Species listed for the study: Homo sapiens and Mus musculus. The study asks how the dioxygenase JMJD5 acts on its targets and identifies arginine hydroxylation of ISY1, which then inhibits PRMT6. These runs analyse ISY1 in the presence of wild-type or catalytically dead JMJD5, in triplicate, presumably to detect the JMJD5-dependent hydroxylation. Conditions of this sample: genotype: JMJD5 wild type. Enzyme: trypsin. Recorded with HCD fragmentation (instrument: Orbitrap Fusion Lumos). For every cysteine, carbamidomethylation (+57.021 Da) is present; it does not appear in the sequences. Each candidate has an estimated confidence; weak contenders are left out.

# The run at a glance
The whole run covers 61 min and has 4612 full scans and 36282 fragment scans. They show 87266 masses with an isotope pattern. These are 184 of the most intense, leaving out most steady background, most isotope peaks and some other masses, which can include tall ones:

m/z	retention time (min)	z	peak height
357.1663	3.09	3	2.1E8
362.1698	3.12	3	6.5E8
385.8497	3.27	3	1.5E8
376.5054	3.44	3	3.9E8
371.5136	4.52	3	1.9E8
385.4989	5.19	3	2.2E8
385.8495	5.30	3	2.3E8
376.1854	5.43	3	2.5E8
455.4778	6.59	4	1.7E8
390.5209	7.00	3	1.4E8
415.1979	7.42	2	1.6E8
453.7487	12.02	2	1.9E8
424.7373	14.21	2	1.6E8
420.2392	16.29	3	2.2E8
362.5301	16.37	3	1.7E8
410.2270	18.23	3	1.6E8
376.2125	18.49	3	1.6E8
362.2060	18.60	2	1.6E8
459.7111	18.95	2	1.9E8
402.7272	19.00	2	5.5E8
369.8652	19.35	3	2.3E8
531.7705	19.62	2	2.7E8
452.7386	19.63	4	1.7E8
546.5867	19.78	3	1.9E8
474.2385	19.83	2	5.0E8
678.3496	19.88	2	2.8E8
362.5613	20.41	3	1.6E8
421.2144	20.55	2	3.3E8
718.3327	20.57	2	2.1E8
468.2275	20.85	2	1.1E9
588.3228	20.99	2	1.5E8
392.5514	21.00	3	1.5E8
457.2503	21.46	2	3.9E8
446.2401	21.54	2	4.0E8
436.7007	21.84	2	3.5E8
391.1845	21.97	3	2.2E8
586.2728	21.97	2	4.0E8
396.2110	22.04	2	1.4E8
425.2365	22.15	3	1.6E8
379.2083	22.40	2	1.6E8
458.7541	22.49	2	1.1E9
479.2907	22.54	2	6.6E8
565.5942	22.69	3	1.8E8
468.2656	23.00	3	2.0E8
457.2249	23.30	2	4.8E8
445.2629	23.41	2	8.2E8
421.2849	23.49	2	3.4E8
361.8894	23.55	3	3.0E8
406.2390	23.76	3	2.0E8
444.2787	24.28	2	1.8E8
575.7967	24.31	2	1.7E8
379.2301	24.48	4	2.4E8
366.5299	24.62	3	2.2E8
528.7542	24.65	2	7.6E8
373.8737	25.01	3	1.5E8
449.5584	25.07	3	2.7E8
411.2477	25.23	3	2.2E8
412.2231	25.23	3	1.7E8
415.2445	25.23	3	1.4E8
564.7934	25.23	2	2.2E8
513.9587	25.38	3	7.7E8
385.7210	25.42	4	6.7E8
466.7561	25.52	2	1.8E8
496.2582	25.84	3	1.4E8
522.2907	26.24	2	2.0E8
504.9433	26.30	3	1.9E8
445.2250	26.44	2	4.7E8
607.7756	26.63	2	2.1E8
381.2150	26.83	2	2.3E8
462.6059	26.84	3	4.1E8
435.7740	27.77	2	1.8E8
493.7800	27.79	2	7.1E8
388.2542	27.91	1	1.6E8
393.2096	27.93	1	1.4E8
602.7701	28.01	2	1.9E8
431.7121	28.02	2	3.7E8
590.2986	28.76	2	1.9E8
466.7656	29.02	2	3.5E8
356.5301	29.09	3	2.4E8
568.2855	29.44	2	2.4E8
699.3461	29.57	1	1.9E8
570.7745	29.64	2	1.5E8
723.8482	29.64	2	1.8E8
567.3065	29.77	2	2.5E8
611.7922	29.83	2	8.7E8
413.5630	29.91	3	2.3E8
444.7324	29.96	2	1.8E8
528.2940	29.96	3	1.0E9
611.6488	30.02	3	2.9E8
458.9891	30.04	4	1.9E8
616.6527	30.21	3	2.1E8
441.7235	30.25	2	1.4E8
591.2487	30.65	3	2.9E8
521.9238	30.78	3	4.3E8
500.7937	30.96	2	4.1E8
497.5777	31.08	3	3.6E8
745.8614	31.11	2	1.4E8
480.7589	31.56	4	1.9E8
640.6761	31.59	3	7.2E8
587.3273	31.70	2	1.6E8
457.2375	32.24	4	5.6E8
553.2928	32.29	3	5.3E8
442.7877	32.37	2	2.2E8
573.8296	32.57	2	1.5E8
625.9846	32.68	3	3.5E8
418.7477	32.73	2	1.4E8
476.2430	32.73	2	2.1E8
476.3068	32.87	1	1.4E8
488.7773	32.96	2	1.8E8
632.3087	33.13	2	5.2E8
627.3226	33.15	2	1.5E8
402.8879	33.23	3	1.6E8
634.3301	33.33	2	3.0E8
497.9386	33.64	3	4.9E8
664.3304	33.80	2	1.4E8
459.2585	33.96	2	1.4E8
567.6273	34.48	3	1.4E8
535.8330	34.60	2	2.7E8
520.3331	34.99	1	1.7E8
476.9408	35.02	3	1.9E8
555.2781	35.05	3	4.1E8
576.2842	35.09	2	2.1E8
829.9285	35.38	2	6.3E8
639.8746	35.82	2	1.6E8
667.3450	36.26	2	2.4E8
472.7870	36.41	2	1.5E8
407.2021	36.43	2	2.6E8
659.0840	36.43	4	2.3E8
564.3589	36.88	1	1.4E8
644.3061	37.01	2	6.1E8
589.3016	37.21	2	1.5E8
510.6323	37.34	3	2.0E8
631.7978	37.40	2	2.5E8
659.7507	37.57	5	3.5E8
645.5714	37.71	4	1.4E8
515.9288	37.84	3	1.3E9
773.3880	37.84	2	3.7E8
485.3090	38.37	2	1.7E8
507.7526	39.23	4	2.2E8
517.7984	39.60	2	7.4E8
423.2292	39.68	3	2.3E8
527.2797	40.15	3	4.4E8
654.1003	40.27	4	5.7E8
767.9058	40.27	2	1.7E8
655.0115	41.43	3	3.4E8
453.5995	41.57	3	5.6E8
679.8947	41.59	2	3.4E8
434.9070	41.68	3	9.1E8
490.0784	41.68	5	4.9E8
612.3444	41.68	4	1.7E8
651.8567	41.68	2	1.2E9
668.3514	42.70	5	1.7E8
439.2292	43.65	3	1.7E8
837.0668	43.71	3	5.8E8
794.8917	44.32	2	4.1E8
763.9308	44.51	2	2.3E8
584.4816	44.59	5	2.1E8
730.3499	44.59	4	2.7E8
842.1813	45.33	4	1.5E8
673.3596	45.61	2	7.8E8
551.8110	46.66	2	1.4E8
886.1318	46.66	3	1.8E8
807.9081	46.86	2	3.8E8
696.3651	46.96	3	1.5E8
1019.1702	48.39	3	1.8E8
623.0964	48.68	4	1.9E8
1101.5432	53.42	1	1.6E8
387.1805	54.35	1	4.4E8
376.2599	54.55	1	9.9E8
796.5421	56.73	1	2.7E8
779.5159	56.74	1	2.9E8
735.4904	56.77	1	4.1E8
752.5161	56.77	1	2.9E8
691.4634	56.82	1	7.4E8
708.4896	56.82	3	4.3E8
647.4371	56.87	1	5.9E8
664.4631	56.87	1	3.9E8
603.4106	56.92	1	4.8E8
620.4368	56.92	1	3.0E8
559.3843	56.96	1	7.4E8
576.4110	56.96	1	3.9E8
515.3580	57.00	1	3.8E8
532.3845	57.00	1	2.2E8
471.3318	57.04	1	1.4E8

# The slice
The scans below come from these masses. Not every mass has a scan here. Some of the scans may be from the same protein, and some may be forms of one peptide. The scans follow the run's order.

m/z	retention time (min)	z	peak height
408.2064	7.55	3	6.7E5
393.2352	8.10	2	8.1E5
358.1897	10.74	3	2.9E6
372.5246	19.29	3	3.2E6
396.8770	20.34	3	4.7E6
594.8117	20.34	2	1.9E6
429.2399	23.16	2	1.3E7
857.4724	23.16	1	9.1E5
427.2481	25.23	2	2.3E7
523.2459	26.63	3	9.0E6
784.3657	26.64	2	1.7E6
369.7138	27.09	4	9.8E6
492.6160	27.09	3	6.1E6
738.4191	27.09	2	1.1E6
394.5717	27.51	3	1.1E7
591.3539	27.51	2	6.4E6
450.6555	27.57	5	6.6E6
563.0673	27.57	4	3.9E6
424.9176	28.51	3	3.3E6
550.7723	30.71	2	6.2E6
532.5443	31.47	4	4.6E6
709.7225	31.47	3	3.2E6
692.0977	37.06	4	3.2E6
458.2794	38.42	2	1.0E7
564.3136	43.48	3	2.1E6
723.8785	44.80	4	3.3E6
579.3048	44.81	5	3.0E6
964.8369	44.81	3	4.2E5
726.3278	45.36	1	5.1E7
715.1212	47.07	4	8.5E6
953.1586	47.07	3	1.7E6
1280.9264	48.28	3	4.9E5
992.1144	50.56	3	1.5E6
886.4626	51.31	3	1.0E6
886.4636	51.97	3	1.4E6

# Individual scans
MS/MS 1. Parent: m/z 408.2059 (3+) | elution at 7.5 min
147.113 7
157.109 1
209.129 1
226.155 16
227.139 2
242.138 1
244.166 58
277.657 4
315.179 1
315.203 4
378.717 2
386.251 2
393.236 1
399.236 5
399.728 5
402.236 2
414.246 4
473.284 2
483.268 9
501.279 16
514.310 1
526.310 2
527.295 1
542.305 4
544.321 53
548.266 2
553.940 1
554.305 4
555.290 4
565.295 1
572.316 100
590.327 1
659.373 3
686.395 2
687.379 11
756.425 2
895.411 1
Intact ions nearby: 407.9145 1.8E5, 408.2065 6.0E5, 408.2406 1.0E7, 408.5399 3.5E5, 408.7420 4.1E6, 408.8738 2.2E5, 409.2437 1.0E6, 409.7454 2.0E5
First choice: KAQNSEMRMK 0.90
Matched peaks: y1 at 147.113; y4 at 565.295; y7 at 895.411; y4-NH3 at 548.266
Another precursor seems to contribute: RSAVSAPK (2+), giving y2 at 244.166; b3 at 315.179; y3 at 315.203; y4 at 402.236; b4 at 414.246; b5 at 501.279; b6 at 572.316; y7 at 659.373

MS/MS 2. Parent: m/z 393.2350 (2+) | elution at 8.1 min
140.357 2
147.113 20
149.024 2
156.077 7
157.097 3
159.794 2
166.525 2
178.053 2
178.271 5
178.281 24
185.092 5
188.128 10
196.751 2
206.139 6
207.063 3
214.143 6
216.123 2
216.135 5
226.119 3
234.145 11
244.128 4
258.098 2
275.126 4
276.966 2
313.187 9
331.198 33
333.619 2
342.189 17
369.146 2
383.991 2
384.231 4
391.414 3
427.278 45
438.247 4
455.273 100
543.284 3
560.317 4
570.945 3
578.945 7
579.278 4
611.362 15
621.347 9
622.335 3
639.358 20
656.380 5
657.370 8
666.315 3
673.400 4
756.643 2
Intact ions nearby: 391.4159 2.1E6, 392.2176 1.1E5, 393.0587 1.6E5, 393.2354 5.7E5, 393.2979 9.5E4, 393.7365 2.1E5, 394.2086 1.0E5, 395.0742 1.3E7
First choice: RQGIPSK 0.80
Matched peaks: y1 at 147.113; y2 at 234.145; y3 at 331.198; b3 at 342.189; b4 at 455.273; b6 at 639.358; y2-H2O at 216.135; y3-H2O at 313.187; b4-NH3 at 438.247; b6-H2O at 621.347; b6-NH3 at 622.335; a4 at 427.278; a6 at 611.362; prec-H2O++ at 384.231; int(PS-CO) at 157.097; int(PS) at 185.092

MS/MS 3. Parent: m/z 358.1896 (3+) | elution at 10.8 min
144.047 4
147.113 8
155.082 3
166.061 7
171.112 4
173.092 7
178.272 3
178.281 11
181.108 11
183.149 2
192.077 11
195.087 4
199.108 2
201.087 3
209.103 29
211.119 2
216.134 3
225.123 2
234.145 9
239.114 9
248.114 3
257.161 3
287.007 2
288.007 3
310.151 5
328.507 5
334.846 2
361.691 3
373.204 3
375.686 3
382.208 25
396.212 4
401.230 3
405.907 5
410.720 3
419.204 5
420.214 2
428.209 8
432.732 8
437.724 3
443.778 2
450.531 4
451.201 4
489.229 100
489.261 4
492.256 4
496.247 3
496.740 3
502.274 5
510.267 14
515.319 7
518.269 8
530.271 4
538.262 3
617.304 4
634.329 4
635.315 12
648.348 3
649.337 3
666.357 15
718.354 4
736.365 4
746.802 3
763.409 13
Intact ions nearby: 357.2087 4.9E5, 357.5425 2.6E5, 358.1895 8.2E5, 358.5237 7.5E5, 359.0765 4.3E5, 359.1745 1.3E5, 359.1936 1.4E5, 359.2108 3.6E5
First choice: AHTPFRESK 0.99
Matched peaks: y1 at 147.113; y2 at 234.145; y5 at 666.357; y6 at 763.409; y6++ at 382.208; y7++ at 432.732; b2 at 209.103; b3 at 310.151; b7++ at 420.214; y2-H2O at 216.134; y3-H2O++ at 173.092; y5-H2O at 648.348; y5-NH3 at 649.337; y6-H2O++ at 373.204; y8-H2O++ at 492.256; a2 at 181.108; int(PFR) at 401.230; int(TPFR) at 502.274; int(PFRE) at 530.271; int(PFRES) at 617.304

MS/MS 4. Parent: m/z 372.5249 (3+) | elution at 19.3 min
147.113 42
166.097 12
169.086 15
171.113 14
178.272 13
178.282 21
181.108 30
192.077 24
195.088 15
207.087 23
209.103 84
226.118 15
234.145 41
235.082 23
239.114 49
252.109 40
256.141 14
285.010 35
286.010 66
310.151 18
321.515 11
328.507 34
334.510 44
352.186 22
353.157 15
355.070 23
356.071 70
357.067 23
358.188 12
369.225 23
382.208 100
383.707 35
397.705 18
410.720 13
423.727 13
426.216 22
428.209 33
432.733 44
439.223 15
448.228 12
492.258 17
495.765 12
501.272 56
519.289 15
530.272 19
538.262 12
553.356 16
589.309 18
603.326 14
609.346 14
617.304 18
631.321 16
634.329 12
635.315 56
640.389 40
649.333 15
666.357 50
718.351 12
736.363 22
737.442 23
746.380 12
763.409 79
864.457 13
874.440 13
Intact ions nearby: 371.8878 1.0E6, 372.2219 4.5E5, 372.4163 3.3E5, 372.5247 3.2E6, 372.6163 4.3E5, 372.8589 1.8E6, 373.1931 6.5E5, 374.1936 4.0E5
Compared with scan 3, this peptide measures about 43.01 Da heavier. The peaks in common include that scan's y1, y2, y5, y6, y6++ and y7++. Shifted by that mass: that scan's b2 to 252.109, b3 to 353.157.
First choice: (+43.01)-AHTPFRESK 0.85
Matched peaks: y1 at 147.113; y2 at 234.145; y4 at 519.289; y5 at 666.357; y6 at 763.409; y6++ at 382.208; y7 at 864.457; y7++ at 432.733; y8+++ at 334.510; b2 at 252.109; b3 at 353.157; y5-NH3 at 649.333; y6-NH3 at 746.380; y7-H2O++ at 423.727; y8-H2O++ at 492.258; int(PFRE) at 530.272; int(PFRES) at 617.304

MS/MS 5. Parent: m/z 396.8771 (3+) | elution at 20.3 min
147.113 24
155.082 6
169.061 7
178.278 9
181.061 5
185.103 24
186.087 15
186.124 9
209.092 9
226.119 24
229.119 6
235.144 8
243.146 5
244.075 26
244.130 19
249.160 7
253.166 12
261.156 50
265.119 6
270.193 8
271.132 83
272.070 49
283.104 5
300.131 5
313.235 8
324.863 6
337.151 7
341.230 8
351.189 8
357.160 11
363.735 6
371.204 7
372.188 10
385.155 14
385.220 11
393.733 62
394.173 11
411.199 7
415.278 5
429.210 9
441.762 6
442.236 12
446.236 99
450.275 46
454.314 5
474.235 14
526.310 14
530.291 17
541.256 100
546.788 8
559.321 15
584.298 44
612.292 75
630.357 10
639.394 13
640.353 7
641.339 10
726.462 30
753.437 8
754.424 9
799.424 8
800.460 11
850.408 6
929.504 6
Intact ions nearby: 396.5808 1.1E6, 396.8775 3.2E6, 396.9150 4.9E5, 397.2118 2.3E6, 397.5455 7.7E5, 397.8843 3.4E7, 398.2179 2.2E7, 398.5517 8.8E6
First choice: ECIRALGQNK 0.99
Matched peaks: y1 at 147.113; y2 at 261.156; y4 at 446.236; y5 at 559.321; y6 at 630.357; y7++ at 393.733; y8++ at 450.275; y9++ at 530.291; y2-H2O at 243.146; y2-NH3 at 244.130; y3-H2O at 371.204; y3-NH3 at 372.188; y4-NH3 at 429.210; y7-NH3++ at 385.220; y8-NH3++ at 441.762; b2-H2O at 272.070; b3-H2O at 385.155; b4-H2O at 541.256; b4-H2O++ at 271.132; b5-H2O at 612.292; int(GQ) at 186.087; int(IR) at 270.193; int(GQN) at 300.131; int(IRA) at 341.230; int(IRAL) at 454.314

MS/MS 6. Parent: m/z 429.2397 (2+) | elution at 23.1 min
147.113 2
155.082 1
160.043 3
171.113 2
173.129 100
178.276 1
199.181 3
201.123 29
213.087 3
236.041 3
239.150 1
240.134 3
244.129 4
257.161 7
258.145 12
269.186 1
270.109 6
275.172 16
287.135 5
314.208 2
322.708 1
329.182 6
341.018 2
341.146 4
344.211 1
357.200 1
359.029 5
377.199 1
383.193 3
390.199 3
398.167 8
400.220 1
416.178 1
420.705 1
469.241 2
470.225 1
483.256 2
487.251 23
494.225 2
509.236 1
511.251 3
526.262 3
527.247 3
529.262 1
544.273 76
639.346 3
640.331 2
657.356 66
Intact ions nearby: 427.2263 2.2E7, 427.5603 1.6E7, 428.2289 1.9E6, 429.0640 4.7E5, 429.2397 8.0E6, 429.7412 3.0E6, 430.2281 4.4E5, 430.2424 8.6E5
First choice: SLIGPDQK 0.99
Matched peaks: y1 at 147.113; y2 at 275.172; y3 at 390.199; y4 at 487.251; y4++ at 244.129; y5 at 544.273; y6 at 657.356; y6++ at 329.182; b2 at 201.123; b3 at 314.208; y2-H2O at 257.161; y2-NH3 at 258.145; y4-H2O at 469.241; y4-NH3 at 470.225; y5-H2O at 526.262; y5-NH3 at 527.247; y6-H2O at 639.346; y6-NH3 at 640.331; a2 at 173.129; int(GP) at 155.082; int(IG) at 171.113; int(PD) at 213.087; int(GPD) at 270.109; int(PDQ) at 341.146; int(IGPD) at 383.193; int(GPDQ) at 398.167

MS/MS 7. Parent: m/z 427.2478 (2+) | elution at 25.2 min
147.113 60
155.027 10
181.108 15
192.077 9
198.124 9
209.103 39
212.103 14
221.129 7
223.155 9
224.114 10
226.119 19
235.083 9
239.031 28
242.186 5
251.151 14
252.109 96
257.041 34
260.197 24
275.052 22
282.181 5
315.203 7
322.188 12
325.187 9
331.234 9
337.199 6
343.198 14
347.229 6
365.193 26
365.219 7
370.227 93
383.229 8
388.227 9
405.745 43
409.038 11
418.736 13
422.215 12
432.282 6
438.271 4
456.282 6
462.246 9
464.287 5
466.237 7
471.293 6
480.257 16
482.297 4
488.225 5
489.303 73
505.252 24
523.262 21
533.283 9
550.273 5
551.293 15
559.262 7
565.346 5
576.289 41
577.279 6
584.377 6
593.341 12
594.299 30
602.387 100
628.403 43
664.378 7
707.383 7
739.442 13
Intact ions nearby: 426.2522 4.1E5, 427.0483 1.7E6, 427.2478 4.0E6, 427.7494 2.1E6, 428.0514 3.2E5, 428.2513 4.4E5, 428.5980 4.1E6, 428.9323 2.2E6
First choice: (+43.01)-AHLGTALK 0.90
Matched peaks: y1 at 147.113; y2 at 260.197; y3 at 331.234; y4 at 432.282; y5 at 489.303; y6 at 602.387; y7 at 739.442; y7++ at 370.227; b2 at 252.109; b3 at 365.193; b4 at 422.215; b5 at 523.262; b6 at 594.299; b7 at 707.383; y2-H2O at 242.186; y5-H2O at 471.293; y6-H2O at 584.377; b5-H2O at 505.252; b6-H2O at 576.289; a2 at 224.114; a3 at 337.199; prec-NH3++ at 418.736; int(HL-CO) at 223.155; int(HL) at 251.151; int(LGTA) at 343.198

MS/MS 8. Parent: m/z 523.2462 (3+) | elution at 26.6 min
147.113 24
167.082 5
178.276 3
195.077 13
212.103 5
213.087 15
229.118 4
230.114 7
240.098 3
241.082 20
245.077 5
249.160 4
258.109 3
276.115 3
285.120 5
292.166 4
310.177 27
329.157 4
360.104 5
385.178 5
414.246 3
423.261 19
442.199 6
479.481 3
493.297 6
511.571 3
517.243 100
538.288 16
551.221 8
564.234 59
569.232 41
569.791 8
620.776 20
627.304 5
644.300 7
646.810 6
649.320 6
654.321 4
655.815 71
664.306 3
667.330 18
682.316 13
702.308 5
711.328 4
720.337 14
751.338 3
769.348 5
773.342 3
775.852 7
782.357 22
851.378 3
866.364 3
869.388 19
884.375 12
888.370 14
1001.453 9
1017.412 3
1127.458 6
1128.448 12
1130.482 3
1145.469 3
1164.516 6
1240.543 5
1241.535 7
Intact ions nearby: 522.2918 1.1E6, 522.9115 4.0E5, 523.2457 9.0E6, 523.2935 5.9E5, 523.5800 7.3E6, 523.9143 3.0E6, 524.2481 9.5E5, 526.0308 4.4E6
First choice: QEGDRLSDEDLYK 0.99
Matched peaks: y1 at 147.113; y2 at 310.177; y3 at 423.261; y4 at 538.288; y5 at 667.330; y6 at 782.357; y7 at 869.388; y9++ at 569.791; y10++ at 627.304; y11++ at 655.815; y12++ at 720.337; b2 at 258.109; b10 at 1145.469; y2-H2O at 292.166; y5-H2O at 649.320; y7-H2O at 851.378; y11-H2O++ at 646.810; y12-H2O++ at 711.328; b2-H2O at 240.098; b2-NH3 at 241.082; b5-NH3 at 569.232; b5-NH3++ at 285.120; b6-NH3 at 682.316; b7-NH3 at 769.348; b7-NH3++ at 385.178; b8-NH3 at 884.375; b8-H2O++ at 442.199; b10-H2O at 1127.458; b10-NH3 at 1128.448; b10-H2O++ at 564.234; b11-H2O at 1240.543; b11-NH3 at 1241.535; b11-H2O++ at 620.776; b12-H2O++ at 702.308; a2 at 230.114; prec-H2O+++ at 517.243; int(DL) at 229.118; int(DE) at 245.077; int(GDR) at 329.157; int(DED) at 360.104

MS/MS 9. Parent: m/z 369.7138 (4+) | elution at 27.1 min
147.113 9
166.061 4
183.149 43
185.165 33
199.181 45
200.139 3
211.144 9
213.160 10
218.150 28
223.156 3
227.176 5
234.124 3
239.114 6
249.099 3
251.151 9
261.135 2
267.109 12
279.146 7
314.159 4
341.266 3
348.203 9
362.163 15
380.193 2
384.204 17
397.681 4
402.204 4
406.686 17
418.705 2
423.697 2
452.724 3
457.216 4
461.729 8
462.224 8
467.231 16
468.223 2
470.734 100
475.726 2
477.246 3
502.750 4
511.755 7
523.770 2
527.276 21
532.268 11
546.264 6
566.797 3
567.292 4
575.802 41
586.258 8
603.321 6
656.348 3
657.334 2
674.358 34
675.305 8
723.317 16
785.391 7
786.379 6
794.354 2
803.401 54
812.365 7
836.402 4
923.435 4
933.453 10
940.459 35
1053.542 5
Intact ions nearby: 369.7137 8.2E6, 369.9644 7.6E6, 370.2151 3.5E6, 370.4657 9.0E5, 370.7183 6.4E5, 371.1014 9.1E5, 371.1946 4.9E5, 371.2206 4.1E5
First choice: VLIPIHEANRDAK 0.99
Matched peaks: y1 at 147.113; y2 at 218.150; y5 at 603.321; y6 at 674.358; y7 at 803.401; y7++ at 402.204; y8 at 940.459; y8++ at 470.734; y8+++ at 314.159; y9 at 1053.542; y9++ at 527.276; y10++ at 575.802; y10+++ at 384.204; b2 at 213.160; y2-H2O at 200.139; y6-H2O at 656.348; y6-NH3 at 657.334; y7-H2O at 785.391; y7-NH3 at 786.379; y8-NH3 at 923.435; y8-H2O++ at 461.729; y8-NH3++ at 462.224; y10-H2O++ at 566.797; y10-NH3++ at 567.292; a2 at 185.165; int(IP-CO) at 183.149; int(LI-CO) at 199.181; int(IP) at 211.144; int(IH-CO) at 223.156; int(LI) at 227.176; int(HE-CO) at 239.114; int(HE-H2O) at 249.099; int(IH) at 251.151; int(HE) at 267.109; int(PIH) at 348.203; int(IHE) at 380.193; int(ANRD) at 457.216; int(PIHE) at 477.246

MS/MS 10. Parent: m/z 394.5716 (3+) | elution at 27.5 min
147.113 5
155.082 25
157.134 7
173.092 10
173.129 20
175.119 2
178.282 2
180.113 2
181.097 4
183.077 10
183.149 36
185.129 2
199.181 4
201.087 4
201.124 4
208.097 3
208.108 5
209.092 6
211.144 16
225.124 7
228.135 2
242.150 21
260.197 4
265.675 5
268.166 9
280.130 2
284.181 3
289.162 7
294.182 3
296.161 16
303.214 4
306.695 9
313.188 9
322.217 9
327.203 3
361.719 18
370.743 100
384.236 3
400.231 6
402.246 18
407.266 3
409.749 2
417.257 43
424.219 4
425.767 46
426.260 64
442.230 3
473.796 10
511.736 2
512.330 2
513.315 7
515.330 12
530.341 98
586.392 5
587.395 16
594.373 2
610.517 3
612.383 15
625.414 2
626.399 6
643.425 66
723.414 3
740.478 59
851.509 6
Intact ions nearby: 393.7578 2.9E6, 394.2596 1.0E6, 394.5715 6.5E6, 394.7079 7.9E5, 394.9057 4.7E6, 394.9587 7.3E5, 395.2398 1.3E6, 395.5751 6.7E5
First choice: EALQPLINRK 0.99
Matched peaks: y1 at 147.113; y2 at 303.214; y3 at 417.257; y4 at 530.341; y4++ at 265.675; y5 at 643.425; y5++ at 322.217; y6 at 740.478; y6++ at 370.743; b2 at 201.087; b4 at 442.230; y3-NH3 at 400.231; y4-H2O at 512.330; y4-NH3 at 513.315; y5-NH3 at 626.399; y7-NH3 at 851.509; y7-NH3++ at 426.260; b2-H2O at 183.077; b3-H2O at 296.161; b4-H2O at 424.219; a2 at 173.092; int(AL-CO) at 157.134; int(PL-CO) at 183.149; int(AL) at 185.129; int(PL) at 211.144; int(IN) at 228.135; int(LQ) at 242.150; int(ALQ) at 313.188; int(INR) at 384.236; int(PLINR) at 594.373

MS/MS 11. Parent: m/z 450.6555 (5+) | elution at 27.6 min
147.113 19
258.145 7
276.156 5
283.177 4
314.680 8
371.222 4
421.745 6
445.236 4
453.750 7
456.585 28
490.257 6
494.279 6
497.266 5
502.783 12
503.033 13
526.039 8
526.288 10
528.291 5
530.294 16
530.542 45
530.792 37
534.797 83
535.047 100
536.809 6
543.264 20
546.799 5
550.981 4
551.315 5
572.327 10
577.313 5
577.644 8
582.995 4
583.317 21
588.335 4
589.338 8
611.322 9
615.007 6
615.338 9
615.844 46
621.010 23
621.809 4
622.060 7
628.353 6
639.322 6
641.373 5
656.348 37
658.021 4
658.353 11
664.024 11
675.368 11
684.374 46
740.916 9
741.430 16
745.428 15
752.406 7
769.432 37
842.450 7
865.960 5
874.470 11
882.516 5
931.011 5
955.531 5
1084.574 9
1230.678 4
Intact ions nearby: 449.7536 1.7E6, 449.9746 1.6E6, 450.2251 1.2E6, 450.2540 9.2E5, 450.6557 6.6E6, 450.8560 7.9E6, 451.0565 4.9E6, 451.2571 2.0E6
First choice: IQRSNGLIHSANVRTVNLEK 0.99
Matched peaks: y1 at 147.113; y2 at 276.156; y9++ at 536.809; y10++ at 572.327; y11 at 1230.678; y11++ at 615.844; y12++ at 684.374; y12+++ at 456.585; y13++ at 740.916; y13+++ at 494.279; y15+++ at 550.981; b6 at 656.348; b7 at 769.432; b8 at 882.516; b16+++ at 582.995; b17++ at 931.011; b17+++ at 621.010; y2-H2O at 258.145; y7-NH3++ at 421.745; y9-NH3++ at 528.291; y12-H2O++ at 675.368; y16-NH3++ at 874.470; b6-NH3 at 639.322; b7-NH3 at 752.406; a6 at 628.353; y15+++ M+1 at 551.315

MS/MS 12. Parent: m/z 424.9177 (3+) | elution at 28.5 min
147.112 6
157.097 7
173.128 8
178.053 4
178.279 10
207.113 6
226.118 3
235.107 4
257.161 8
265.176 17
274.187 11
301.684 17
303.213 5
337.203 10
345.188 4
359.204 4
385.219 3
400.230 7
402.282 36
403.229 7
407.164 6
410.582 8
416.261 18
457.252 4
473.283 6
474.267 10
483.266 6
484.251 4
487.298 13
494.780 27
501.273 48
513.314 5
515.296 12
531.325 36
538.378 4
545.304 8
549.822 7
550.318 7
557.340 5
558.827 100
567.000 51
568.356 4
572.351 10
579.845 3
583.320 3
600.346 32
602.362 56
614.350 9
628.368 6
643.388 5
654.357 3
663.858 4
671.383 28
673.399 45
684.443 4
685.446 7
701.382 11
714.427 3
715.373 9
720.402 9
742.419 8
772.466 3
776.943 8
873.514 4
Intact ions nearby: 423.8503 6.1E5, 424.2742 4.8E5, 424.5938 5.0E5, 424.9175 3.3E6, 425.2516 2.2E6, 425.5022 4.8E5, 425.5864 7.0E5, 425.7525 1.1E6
First choice: (+43.01)-ISRTVAAEVRK 0.90
Matched peaks: y1 at 147.112; y2 at 303.213; y3 at 402.282; y4 at 531.325; y5 at 602.362; y5++ at 301.684; y6 at 673.399; y6++ at 337.203; y7 at 772.466; y8 at 873.514; y10++ at 558.827; b1 at 157.097; b3 at 400.230; b4 at 501.273; b5 at 600.346; b6 at 671.383; b7 at 742.419; y4-H2O at 513.314; y4-H2O++ at 257.161; y10-H2O++ at 549.822; y10-NH3++ at 550.318; b2-H2O at 226.118; b4-H2O at 483.266; b4-NH3 at 484.251; b5-NH3 at 583.320; b6-NH3 at 654.357; a4 at 473.283; a5 at 572.351; a6 at 643.388; a7 at 714.427; int(SRT) at 345.188; int(EVR) at 385.219

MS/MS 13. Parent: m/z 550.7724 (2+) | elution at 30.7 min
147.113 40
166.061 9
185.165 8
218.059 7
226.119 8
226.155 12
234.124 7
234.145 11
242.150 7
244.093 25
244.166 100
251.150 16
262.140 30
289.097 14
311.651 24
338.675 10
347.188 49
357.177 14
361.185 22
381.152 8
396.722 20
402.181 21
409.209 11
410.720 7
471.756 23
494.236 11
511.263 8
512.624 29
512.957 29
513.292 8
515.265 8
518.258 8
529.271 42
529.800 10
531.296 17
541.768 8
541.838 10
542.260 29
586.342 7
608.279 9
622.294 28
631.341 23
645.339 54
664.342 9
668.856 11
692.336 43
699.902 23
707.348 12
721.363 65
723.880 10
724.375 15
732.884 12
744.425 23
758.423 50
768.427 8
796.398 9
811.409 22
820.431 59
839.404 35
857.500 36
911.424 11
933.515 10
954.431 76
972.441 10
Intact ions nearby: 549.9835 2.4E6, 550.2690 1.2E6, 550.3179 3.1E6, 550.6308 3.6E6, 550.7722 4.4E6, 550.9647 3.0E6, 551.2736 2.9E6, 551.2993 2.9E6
First choice: (+43.01)-DRITYFDK 0.75
Matched peaks: y1 at 147.113; y2 at 262.140; y3 at 409.209; y7++ at 471.756; b4 at 529.271; b5 at 692.336; b6 at 839.404; b7 at 954.431; b4-H2O at 511.263; a5 at 664.342; a6 at 811.409; prec-H2O++ at 541.768; prec-NH3++ at 542.260

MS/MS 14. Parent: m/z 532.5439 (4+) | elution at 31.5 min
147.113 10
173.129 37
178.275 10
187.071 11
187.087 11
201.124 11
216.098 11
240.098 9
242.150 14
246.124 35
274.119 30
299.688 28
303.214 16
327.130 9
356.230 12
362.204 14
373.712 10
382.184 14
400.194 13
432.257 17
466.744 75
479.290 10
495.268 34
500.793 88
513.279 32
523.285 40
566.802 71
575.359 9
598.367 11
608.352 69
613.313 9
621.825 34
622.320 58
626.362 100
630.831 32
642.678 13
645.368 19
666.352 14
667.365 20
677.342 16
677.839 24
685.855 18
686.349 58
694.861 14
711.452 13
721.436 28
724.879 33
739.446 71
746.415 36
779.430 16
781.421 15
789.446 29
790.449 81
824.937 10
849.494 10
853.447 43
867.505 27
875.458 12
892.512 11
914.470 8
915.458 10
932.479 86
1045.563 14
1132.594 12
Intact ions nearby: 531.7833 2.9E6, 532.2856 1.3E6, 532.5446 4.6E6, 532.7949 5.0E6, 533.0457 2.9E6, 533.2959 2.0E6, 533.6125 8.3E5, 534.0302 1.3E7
First choice: ENRLLLQQSIGETNVERK 0.99
Matched peaks: y1 at 147.113; y2 at 303.214; y3 at 432.257; y5 at 645.368; y6 at 746.415; y6++ at 373.712; y7 at 875.458; y8 at 932.479; y8++ at 466.744; y9 at 1045.563; y9++ at 523.285; y10 at 1132.594; y10++ at 566.802; y11++ at 630.831; y12++ at 694.861; b3 at 400.194; b4 at 513.279; b5 at 626.362; b6 at 739.446; b7 at 867.505; y8-H2O at 914.470; y8-NH3 at 915.458; y11-H2O++ at 621.825; y11-NH3++ at 622.320; y12-H2O++ at 685.855; y12-NH3++ at 686.349; b3-H2O at 382.184; b4-H2O at 495.268; b5-H2O at 608.352; b6-H2O at 721.436; b7-H2O at 849.494; a2 at 216.098; a5 at 598.367; a6 at 711.452; int(SI-CO) at 173.129; int(GE) at 187.071; int(SI) at 201.124; int(LQ) at 242.150

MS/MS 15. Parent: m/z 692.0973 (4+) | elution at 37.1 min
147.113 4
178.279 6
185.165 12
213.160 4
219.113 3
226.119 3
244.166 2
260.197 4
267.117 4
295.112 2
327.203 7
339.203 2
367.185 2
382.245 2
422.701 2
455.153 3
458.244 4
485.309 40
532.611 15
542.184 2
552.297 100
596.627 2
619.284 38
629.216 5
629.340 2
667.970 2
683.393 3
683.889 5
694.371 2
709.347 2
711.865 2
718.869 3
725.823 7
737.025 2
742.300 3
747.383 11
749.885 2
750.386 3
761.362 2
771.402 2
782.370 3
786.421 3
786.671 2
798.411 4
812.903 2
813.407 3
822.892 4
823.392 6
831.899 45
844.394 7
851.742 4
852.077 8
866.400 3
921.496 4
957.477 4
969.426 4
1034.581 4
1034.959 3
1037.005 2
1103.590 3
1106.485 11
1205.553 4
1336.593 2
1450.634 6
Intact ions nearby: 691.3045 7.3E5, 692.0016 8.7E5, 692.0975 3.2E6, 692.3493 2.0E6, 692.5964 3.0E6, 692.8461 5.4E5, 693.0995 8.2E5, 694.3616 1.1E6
First choice: VINMVHNLLSSHDSDPRYSDPQIK 0.99
Matched peaks: y1 at 147.113; y2 at 260.197; y4 at 485.309; y9 at 1103.590; y9++ at 552.297; y14++ at 822.892; y15++ at 866.400; y19+++ at 737.025; y22+++ at 851.742; b2 at 213.160; b3 at 327.203; b4 at 458.244; b6 at 694.371; b8 at 921.496; b9 at 1034.581; b15++ at 831.899; b15-NH3++ at 823.392; a2 at 185.165; int(PQ) at 226.119; int(PQI) at 339.203; int(HDSD) at 455.153; int(PRYSD) at 619.284; y22+++ M+1 at 852.077

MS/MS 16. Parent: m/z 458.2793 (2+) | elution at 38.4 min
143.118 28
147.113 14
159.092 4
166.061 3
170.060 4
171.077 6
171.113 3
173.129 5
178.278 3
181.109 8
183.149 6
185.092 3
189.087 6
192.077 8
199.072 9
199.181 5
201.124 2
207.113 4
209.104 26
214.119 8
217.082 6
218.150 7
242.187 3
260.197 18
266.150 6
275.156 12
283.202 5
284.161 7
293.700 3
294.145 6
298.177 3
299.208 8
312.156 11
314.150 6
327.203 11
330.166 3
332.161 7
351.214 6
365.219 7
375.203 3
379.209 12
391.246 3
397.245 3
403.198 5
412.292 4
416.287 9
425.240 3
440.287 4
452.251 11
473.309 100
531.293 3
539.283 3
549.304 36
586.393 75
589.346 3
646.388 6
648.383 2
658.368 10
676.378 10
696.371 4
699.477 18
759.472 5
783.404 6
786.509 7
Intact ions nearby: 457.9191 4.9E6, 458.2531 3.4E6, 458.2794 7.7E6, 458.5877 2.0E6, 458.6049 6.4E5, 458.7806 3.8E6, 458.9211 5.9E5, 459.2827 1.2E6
First choice: ESILGGVLK 0.99
Matched peaks: y1 at 147.113; y2 at 260.197; y4 at 416.287; y5 at 473.309; y6 at 586.393; y6++ at 293.700; y7 at 699.477; y8 at 786.509; b2 at 217.082; b3 at 330.166; y2-H2O at 242.187; b2-H2O at 199.072; b3-H2O at 312.156; b4-H2O at 425.240; b6-H2O at 539.283; a2 at 189.087; int(SI-CO) at 173.129; int(SI) at 201.124; int(GGV) at 214.119; int(LGGV) at 327.203
Another precursor seems to contribute: GIAHPISFPSFAK (3+), giving b2 at 171.113; y2 at 218.150; y3 at 365.219; b4 at 379.209; y4 at 452.251; y5 at 549.304; b6 at 589.346; b7 at 676.378; y6 at 696.371; y7 at 783.404

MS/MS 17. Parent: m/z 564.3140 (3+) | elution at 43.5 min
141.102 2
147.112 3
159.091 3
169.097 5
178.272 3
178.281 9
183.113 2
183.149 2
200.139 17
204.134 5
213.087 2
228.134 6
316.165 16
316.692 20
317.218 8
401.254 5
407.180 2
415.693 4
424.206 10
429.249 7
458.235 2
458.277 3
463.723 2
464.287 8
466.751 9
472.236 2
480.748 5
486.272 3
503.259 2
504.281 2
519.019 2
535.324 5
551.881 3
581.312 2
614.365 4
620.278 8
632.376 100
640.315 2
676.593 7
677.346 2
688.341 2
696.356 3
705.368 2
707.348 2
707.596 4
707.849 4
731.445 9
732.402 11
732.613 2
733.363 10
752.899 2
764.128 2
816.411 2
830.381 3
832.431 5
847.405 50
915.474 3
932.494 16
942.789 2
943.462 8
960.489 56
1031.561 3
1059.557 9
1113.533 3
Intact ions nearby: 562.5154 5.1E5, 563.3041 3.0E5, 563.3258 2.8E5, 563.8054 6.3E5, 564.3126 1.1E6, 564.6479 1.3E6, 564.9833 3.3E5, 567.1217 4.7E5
First choice: NIARDYNLVPAFLGK 0.99
Matched peaks: y1 at 147.112; y2 at 204.134; y3 at 317.218; y4 at 464.287; y5 at 535.324; y6 at 632.376; y6++ at 316.692; y7 at 731.445; y13++ at 732.402; b2 at 228.134; b6 at 733.363; b7 at 847.405; b7++ at 424.206; b8 at 960.489; b8++ at 480.748; b9 at 1059.557; b7-NH3 at 830.381; b7-NH3++ at 415.693; b8-NH3 at 943.462; b8-NH3++ at 472.236; a2 at 200.139; a6 at 705.368; a8 at 932.494; a9 at 1031.561; int(PA-CO) at 141.102; int(PA) at 169.097; int(PAF) at 316.165; int(PAFL) at 429.249; int(PAFLG) at 486.272

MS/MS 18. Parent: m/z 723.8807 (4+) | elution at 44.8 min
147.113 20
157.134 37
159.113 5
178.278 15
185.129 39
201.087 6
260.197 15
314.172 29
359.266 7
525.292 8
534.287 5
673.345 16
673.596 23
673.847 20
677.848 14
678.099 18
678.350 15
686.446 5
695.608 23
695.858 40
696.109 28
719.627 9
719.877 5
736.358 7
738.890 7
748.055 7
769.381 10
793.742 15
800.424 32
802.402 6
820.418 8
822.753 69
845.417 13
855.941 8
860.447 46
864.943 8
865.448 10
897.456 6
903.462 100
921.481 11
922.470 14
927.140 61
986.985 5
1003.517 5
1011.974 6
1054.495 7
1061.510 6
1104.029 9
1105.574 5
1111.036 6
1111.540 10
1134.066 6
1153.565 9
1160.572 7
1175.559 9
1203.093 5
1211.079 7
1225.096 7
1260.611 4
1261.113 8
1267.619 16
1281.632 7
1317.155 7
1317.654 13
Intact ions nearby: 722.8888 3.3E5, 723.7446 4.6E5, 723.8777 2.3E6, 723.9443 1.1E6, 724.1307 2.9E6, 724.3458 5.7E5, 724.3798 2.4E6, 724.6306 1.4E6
First choice: LAEISHRLEGFYGERFGEDVVEVIK 0.99
Matched peaks: y1 at 147.113; y2 at 260.197; y3 at 359.266; y6 at 686.446; y13++ at 738.890; y14++ at 820.418; y16++ at 922.470; y17++ at 986.985; y19+++ at 748.055; y20+++ at 793.742; y21+++ at 822.753; y22+++ at 860.447; y23+++ at 903.462; y23++++ at 677.848; y24+++ at 927.140; y24++++ at 695.608; b2 at 185.129; b3 at 314.172; b9++ at 525.292; b19++ at 1104.029; b19+++ at 736.358; b20++ at 1153.565; b20+++ at 769.381; b21++ at 1203.093; b21+++ at 802.402; b22++ at 1267.619; b22+++ at 845.417; b23++ at 1317.155; a2 at 157.134; prec-NH3++++ at 719.627; int(AE) at 201.087; y23++++ M+1 at 678.099; y23++++ M+2 at 678.350; y24++++ M+1 at 695.858; y24++++ M+2 at 696.109; prec-NH3++++ M+1 at 719.877; b23++ M+1 at 1317.654

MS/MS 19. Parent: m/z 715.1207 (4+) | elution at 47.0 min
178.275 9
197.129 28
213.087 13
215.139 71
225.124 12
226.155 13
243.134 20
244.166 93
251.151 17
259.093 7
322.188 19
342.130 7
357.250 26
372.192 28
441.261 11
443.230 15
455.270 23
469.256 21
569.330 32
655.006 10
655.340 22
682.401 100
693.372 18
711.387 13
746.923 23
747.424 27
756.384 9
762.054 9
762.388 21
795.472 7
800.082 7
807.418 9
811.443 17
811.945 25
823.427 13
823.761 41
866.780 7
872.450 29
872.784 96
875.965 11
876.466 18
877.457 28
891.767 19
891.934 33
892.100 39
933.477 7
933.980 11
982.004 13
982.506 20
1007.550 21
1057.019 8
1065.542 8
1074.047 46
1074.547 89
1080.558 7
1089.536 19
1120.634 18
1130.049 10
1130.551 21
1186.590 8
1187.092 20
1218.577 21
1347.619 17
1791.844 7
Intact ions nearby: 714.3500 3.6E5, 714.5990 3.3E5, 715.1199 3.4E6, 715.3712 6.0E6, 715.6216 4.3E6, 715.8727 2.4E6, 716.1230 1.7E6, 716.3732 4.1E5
First choice: ELFALHPSPDEEEPIERLSVPDIPK 0.99
Matched peaks: y2 at 244.166; y3 at 357.250; y5 at 569.330; y12++ at 682.401; y12+++ at 455.270; y13++ at 746.923; y14++ at 811.443; y15++ at 875.965; y16++ at 933.477; y17++ at 982.004; y17+++ at 655.006; y19++ at 1074.047; y20+++ at 762.054; y22+++ at 823.427; y23+++ at 872.450; b2 at 243.134; b6 at 711.387; y2-H2O at 226.155; y19-NH3++ at 1065.542; b2-H2O at 225.124; b3-H2O at 372.192; b4-H2O at 443.230; b6-H2O at 693.372; b8-H2O at 877.457; b10-H2O at 1089.536; b11-H2O at 1218.577; b12-H2O at 1347.619; a2 at 215.139; int(VP) at 197.129; int(PD) at 213.087; int(LH) at 251.151; int(EE) at 259.093; int(ALH) at 322.188; int(PDE) at 342.130; int(FALH) at 469.256; y17+++ M+1 at 655.340; y13++ M+1 at 747.424; y20+++ M+1 at 762.388; y14++ M+1 at 811.945; y15++ M+1 at 876.466; y16++ M+1 at 933.980; y17++ M+1 at 982.506; y19++ M+1 at 1074.547

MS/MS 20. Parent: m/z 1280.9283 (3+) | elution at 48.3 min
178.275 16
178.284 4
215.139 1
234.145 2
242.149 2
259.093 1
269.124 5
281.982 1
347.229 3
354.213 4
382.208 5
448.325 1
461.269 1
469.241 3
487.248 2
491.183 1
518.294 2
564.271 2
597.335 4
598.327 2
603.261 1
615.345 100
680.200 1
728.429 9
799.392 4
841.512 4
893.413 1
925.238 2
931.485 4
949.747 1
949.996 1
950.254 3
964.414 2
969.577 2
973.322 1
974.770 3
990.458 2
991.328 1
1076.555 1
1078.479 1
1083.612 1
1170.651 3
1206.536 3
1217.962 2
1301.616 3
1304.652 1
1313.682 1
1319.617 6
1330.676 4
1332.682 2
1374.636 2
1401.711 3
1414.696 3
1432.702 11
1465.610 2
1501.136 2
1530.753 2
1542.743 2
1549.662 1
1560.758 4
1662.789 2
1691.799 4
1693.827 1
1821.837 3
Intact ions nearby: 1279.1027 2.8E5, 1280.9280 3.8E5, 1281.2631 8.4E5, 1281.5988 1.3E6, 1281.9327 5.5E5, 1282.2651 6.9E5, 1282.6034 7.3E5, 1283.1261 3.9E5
First choice: ELSPHSGPSGEQLIQMETEEMEACSNGALIPGNLSK 0.99
Matched peaks: y2 at 234.145; y3 at 347.229; y4 at 461.269; y5 at 518.294; y6 at 615.345; y7 at 728.429; y8 at 841.512; y10 at 969.577; y11 at 1083.612; y12 at 1170.651; y13 at 1330.676; y14 at 1401.711; y15 at 1530.753; b5 at 564.271; b11 at 1078.479; b12 at 1206.536; b13 at 1319.617; b14 at 1432.702; b15 at 1560.758; b16 at 1691.799; y6-H2O at 597.335; b13-H2O at 1301.616; b14-H2O at 1414.696; b15-H2O at 1542.743; a2 at 215.139; int(QL) at 242.149; int(EE) at 259.093; int(PGN) at 269.124; int(IPGN) at 382.208; int(PGNLS) at 469.241; int(METE) at 491.183

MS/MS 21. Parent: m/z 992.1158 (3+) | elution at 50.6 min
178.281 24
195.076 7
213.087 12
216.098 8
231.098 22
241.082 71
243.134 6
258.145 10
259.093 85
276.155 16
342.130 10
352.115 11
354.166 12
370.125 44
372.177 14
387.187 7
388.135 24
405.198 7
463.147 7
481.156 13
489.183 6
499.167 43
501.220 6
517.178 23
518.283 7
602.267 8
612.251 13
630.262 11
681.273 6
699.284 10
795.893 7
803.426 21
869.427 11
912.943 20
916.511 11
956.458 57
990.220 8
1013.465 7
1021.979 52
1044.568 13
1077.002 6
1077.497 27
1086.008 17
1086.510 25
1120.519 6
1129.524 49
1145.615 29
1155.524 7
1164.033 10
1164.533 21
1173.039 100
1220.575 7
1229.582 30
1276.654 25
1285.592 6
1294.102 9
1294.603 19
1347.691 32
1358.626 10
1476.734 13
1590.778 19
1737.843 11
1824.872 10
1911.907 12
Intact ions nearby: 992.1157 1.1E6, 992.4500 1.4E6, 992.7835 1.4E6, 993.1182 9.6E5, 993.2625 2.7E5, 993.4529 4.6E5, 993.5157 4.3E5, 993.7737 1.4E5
First choice: EEEELSSQMSSFNEAMTQIRELEEK 0.99
Matched peaks: y2 at 276.155; y3 at 405.198; y4 at 518.283; y6 at 803.426; y7 at 916.511; y8 at 1044.568; y9 at 1145.615; y10 at 1276.654; y11 at 1347.691; y12 at 1476.734; y13 at 1590.778; y13++ at 795.893; y14 at 1737.843; y14++ at 869.427; y15 at 1824.872; y15++ at 912.943; y16 at 1911.907; y16++ at 956.458; y17++ at 1021.979; y18++ at 1086.008; y19++ at 1129.524; y20++ at 1173.039; y21++ at 1229.582; y22++ at 1294.102; y23++ at 1358.626; b2 at 259.093; b3 at 388.135; b4 at 517.178; b5 at 630.262; y2-H2O at 258.145; y3-H2O at 387.187; y17-NH3++ at 1013.465; y18-H2O++ at 1077.002; y18-NH3++ at 1077.497; y19-H2O++ at 1120.519; y20-H2O++ at 1164.033; y20-NH3++ at 1164.533; y21-H2O++ at 1220.575; b2-H2O at 241.082; b3-H2O at 370.125; b4-H2O at 499.167; b5-H2O at 612.251; b6-H2O at 699.284; a2 at 231.098; a4 at 489.183; a5 at 602.267; int(SQ) at 216.098; int(EL) at 243.134; int(EEL-H2O) at 354.166; int(EEL) at 372.177; int(EEEL) at 501.220; y18++ M+1 at 1086.510; y22++ M+1 at 1294.603

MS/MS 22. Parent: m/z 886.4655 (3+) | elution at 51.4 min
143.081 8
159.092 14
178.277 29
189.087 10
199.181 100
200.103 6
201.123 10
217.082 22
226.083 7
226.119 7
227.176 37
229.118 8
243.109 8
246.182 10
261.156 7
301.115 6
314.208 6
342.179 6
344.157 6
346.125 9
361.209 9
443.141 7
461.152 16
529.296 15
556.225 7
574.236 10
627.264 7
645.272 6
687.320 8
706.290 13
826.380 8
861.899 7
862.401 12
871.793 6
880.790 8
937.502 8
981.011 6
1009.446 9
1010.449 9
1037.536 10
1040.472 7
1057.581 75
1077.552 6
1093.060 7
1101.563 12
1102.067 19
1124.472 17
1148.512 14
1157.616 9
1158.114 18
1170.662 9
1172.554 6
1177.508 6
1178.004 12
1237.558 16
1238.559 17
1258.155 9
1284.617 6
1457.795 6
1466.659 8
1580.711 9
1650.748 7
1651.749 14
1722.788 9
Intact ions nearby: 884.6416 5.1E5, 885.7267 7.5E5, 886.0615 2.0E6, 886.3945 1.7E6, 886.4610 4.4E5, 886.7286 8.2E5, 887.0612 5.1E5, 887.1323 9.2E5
First choice: QNTPLETPVGYTWIPMLQN(+0.98)GRLK 0.75; or QNTPLETPVGYTWIPMLQ(+0.98)NGRLK 0.10
Matched peaks, taking the likeliest candidate: y9 at 1057.581; y9++ at 529.296; y10 at 1170.662; y12 at 1457.795; y16++ at 937.502; y20++ at 1157.616; b2 at 243.109; b3 at 344.157; b10 at 1037.536; b2-NH3 at 226.083; b12-NH3 at 1284.617; prec-NH3+++ at 880.790; int(QN(+0.98)G) at 301.115; immonium W at 159.092; y20++ M+1 at 1158.114

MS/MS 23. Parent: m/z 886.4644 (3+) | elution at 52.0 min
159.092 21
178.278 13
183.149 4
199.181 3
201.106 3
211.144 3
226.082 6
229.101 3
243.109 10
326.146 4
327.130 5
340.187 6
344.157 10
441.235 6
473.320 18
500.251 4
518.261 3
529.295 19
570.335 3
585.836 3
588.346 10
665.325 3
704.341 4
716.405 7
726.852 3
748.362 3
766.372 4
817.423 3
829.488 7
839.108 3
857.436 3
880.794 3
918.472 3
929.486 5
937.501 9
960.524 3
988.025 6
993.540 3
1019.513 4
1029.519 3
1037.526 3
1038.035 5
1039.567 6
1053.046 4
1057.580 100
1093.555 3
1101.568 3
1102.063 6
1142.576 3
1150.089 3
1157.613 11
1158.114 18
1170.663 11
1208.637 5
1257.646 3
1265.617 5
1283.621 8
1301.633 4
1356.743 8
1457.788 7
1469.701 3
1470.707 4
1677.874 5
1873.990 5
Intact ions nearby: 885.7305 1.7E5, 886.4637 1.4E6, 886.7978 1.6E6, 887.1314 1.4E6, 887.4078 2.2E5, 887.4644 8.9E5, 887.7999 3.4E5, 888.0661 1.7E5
First choice: QNTPLETPVGYTWIPMLQN(+0.98)GRLK 0.99
Matched peaks: y4 at 473.320; y5 at 588.346; y6 at 716.405; y7 at 829.488; y8 at 960.524; y9 at 1057.580; y9++ at 529.295; y10 at 1170.663; y10++ at 585.836; y11 at 1356.743; y12 at 1457.788; y14 at 1677.874; y16 at 1873.990; y16++ at 937.501; y17++ at 988.025; y20++ at 1157.613; b2 at 243.109; b3 at 344.157; b10 at 1037.526; b12 at 1301.633; b2-NH3 at 226.082; b3-H2O at 326.146; b3-NH3 at 327.130; b6-H2O at 665.325; b7-H2O at 766.372; b10-H2O at 1019.513; b12-H2O at 1283.621; b13-H2O at 1469.701; prec-NH3+++ at 880.794; int(PL-CO) at 183.149; int(PM-CO) at 201.106; int(PL) at 211.144; int(PM) at 229.101; int(PLE) at 340.187; int(TPLE) at 441.235; int(PVGYT) at 518.261; int(PVGYTW) at 704.341; immonium W at 159.092; y20++ M+1 at 1158.114; b13-H2O M+1 at 1470.707

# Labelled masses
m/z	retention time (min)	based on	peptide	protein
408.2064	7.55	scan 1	KAQNSEMRMK	KIF2C
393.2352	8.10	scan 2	RQGIPSK (uncertain)	TADA2B, if the peptide is right
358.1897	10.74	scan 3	AHTPFRESK	KIF2C
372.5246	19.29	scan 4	(+43.01)-AHTPFRESK	KIF2C
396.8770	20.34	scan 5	ECIRALGQNK	KIF2C
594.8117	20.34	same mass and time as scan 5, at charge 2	ECIRALGQNK	KIF2C
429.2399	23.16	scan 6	SLIGPDQK	DOCK7
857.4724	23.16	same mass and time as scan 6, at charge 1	SLIGPDQK	DOCK7
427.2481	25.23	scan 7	(+43.01)-AHLGTALK	RPS23
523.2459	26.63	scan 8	QEGDRLSDEDLYK	DOCK7
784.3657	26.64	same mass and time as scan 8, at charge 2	QEGDRLSDEDLYK	DOCK7
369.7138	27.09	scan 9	VLIPIHEANRDAK	DOCK7
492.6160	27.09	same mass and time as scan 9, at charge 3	VLIPIHEANRDAK	DOCK7
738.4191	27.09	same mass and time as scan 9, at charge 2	VLIPIHEANRDAK	DOCK7
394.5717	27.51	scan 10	EALQPLINRK	DOCK7
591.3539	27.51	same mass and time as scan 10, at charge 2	EALQPLINRK	DOCK7
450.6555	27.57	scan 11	IQRSNGLIHSANVRTVNLEK	KIF2C
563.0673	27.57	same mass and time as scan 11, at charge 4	IQRSNGLIHSANVRTVNLEK	KIF2C
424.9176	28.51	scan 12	(+43.01)-ISRTVAAEVRK	DOCK7
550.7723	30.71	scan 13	(+43.01)-DRITYFDK (uncertain)	DOCK7, if the peptide is right
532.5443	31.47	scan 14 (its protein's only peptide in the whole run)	ENRLLLQQSIGETNVERK	ZCCHC10 (rests on one peptide)
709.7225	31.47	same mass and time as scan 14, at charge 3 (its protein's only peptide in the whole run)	ENRLLLQQSIGETNVERK	ZCCHC10 (rests on one peptide)
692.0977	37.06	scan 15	VINMVHNLLSSHDSDPRYSDPQIK	DOCK7
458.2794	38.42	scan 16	ESILGGVLK	DOCK7
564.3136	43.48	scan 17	NIARDYNLVPAFLGK	TADA2B
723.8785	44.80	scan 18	LAEISHRLEGFYGERFGEDVVEVIK	DOCK7
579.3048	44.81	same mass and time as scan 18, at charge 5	LAEISHRLEGFYGERFGEDVVEVIK	DOCK7
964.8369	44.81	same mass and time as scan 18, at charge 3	LAEISHRLEGFYGERFGEDVVEVIK	DOCK7
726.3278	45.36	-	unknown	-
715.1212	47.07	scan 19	ELFALHPSPDEEEPIERLSVPDIPK	DOCK7
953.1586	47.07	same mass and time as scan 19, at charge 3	ELFALHPSPDEEEPIERLSVPDIPK	DOCK7
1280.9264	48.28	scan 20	ELSPHSGPSGEQLIQMETEEMEACSNGALIPGNLSK	KIF2C
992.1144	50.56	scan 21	EEEELSSQMSSFNEAMTQIRELEEK	KIF2C
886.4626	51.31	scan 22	QNTPLETPVGYTWIPMLQN(+0.98)GRLK (site uncertain)	DOCK7
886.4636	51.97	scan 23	QNTPLETPVGYTWIPMLQN(+0.98)GRLK	DOCK7

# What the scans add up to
- Scans 1, 3, 4, 5, 11, 20 and 21: 6 peptides of Kinesin-like protein KIF2C (KIF2C, Q99661). These scans cover residues 19-38, 209-218, 525-543 and 587-647 of its 725 residues.
- Scans 6, 8, 9, 10, 12, 15, 16, 18, 19, 22 and 23: 10 peptides of Dedicator of cytokinesis protein 7 (DOCK7, Q96N67). These scans cover residues 11-21, 234-258, 475-487, 659-681, 1212-1235, 1501-1509, 1800-1812, 1870-1894, 2081-2088 and 2103-2112 of its 2140 residues. Scan 13 may belong here too.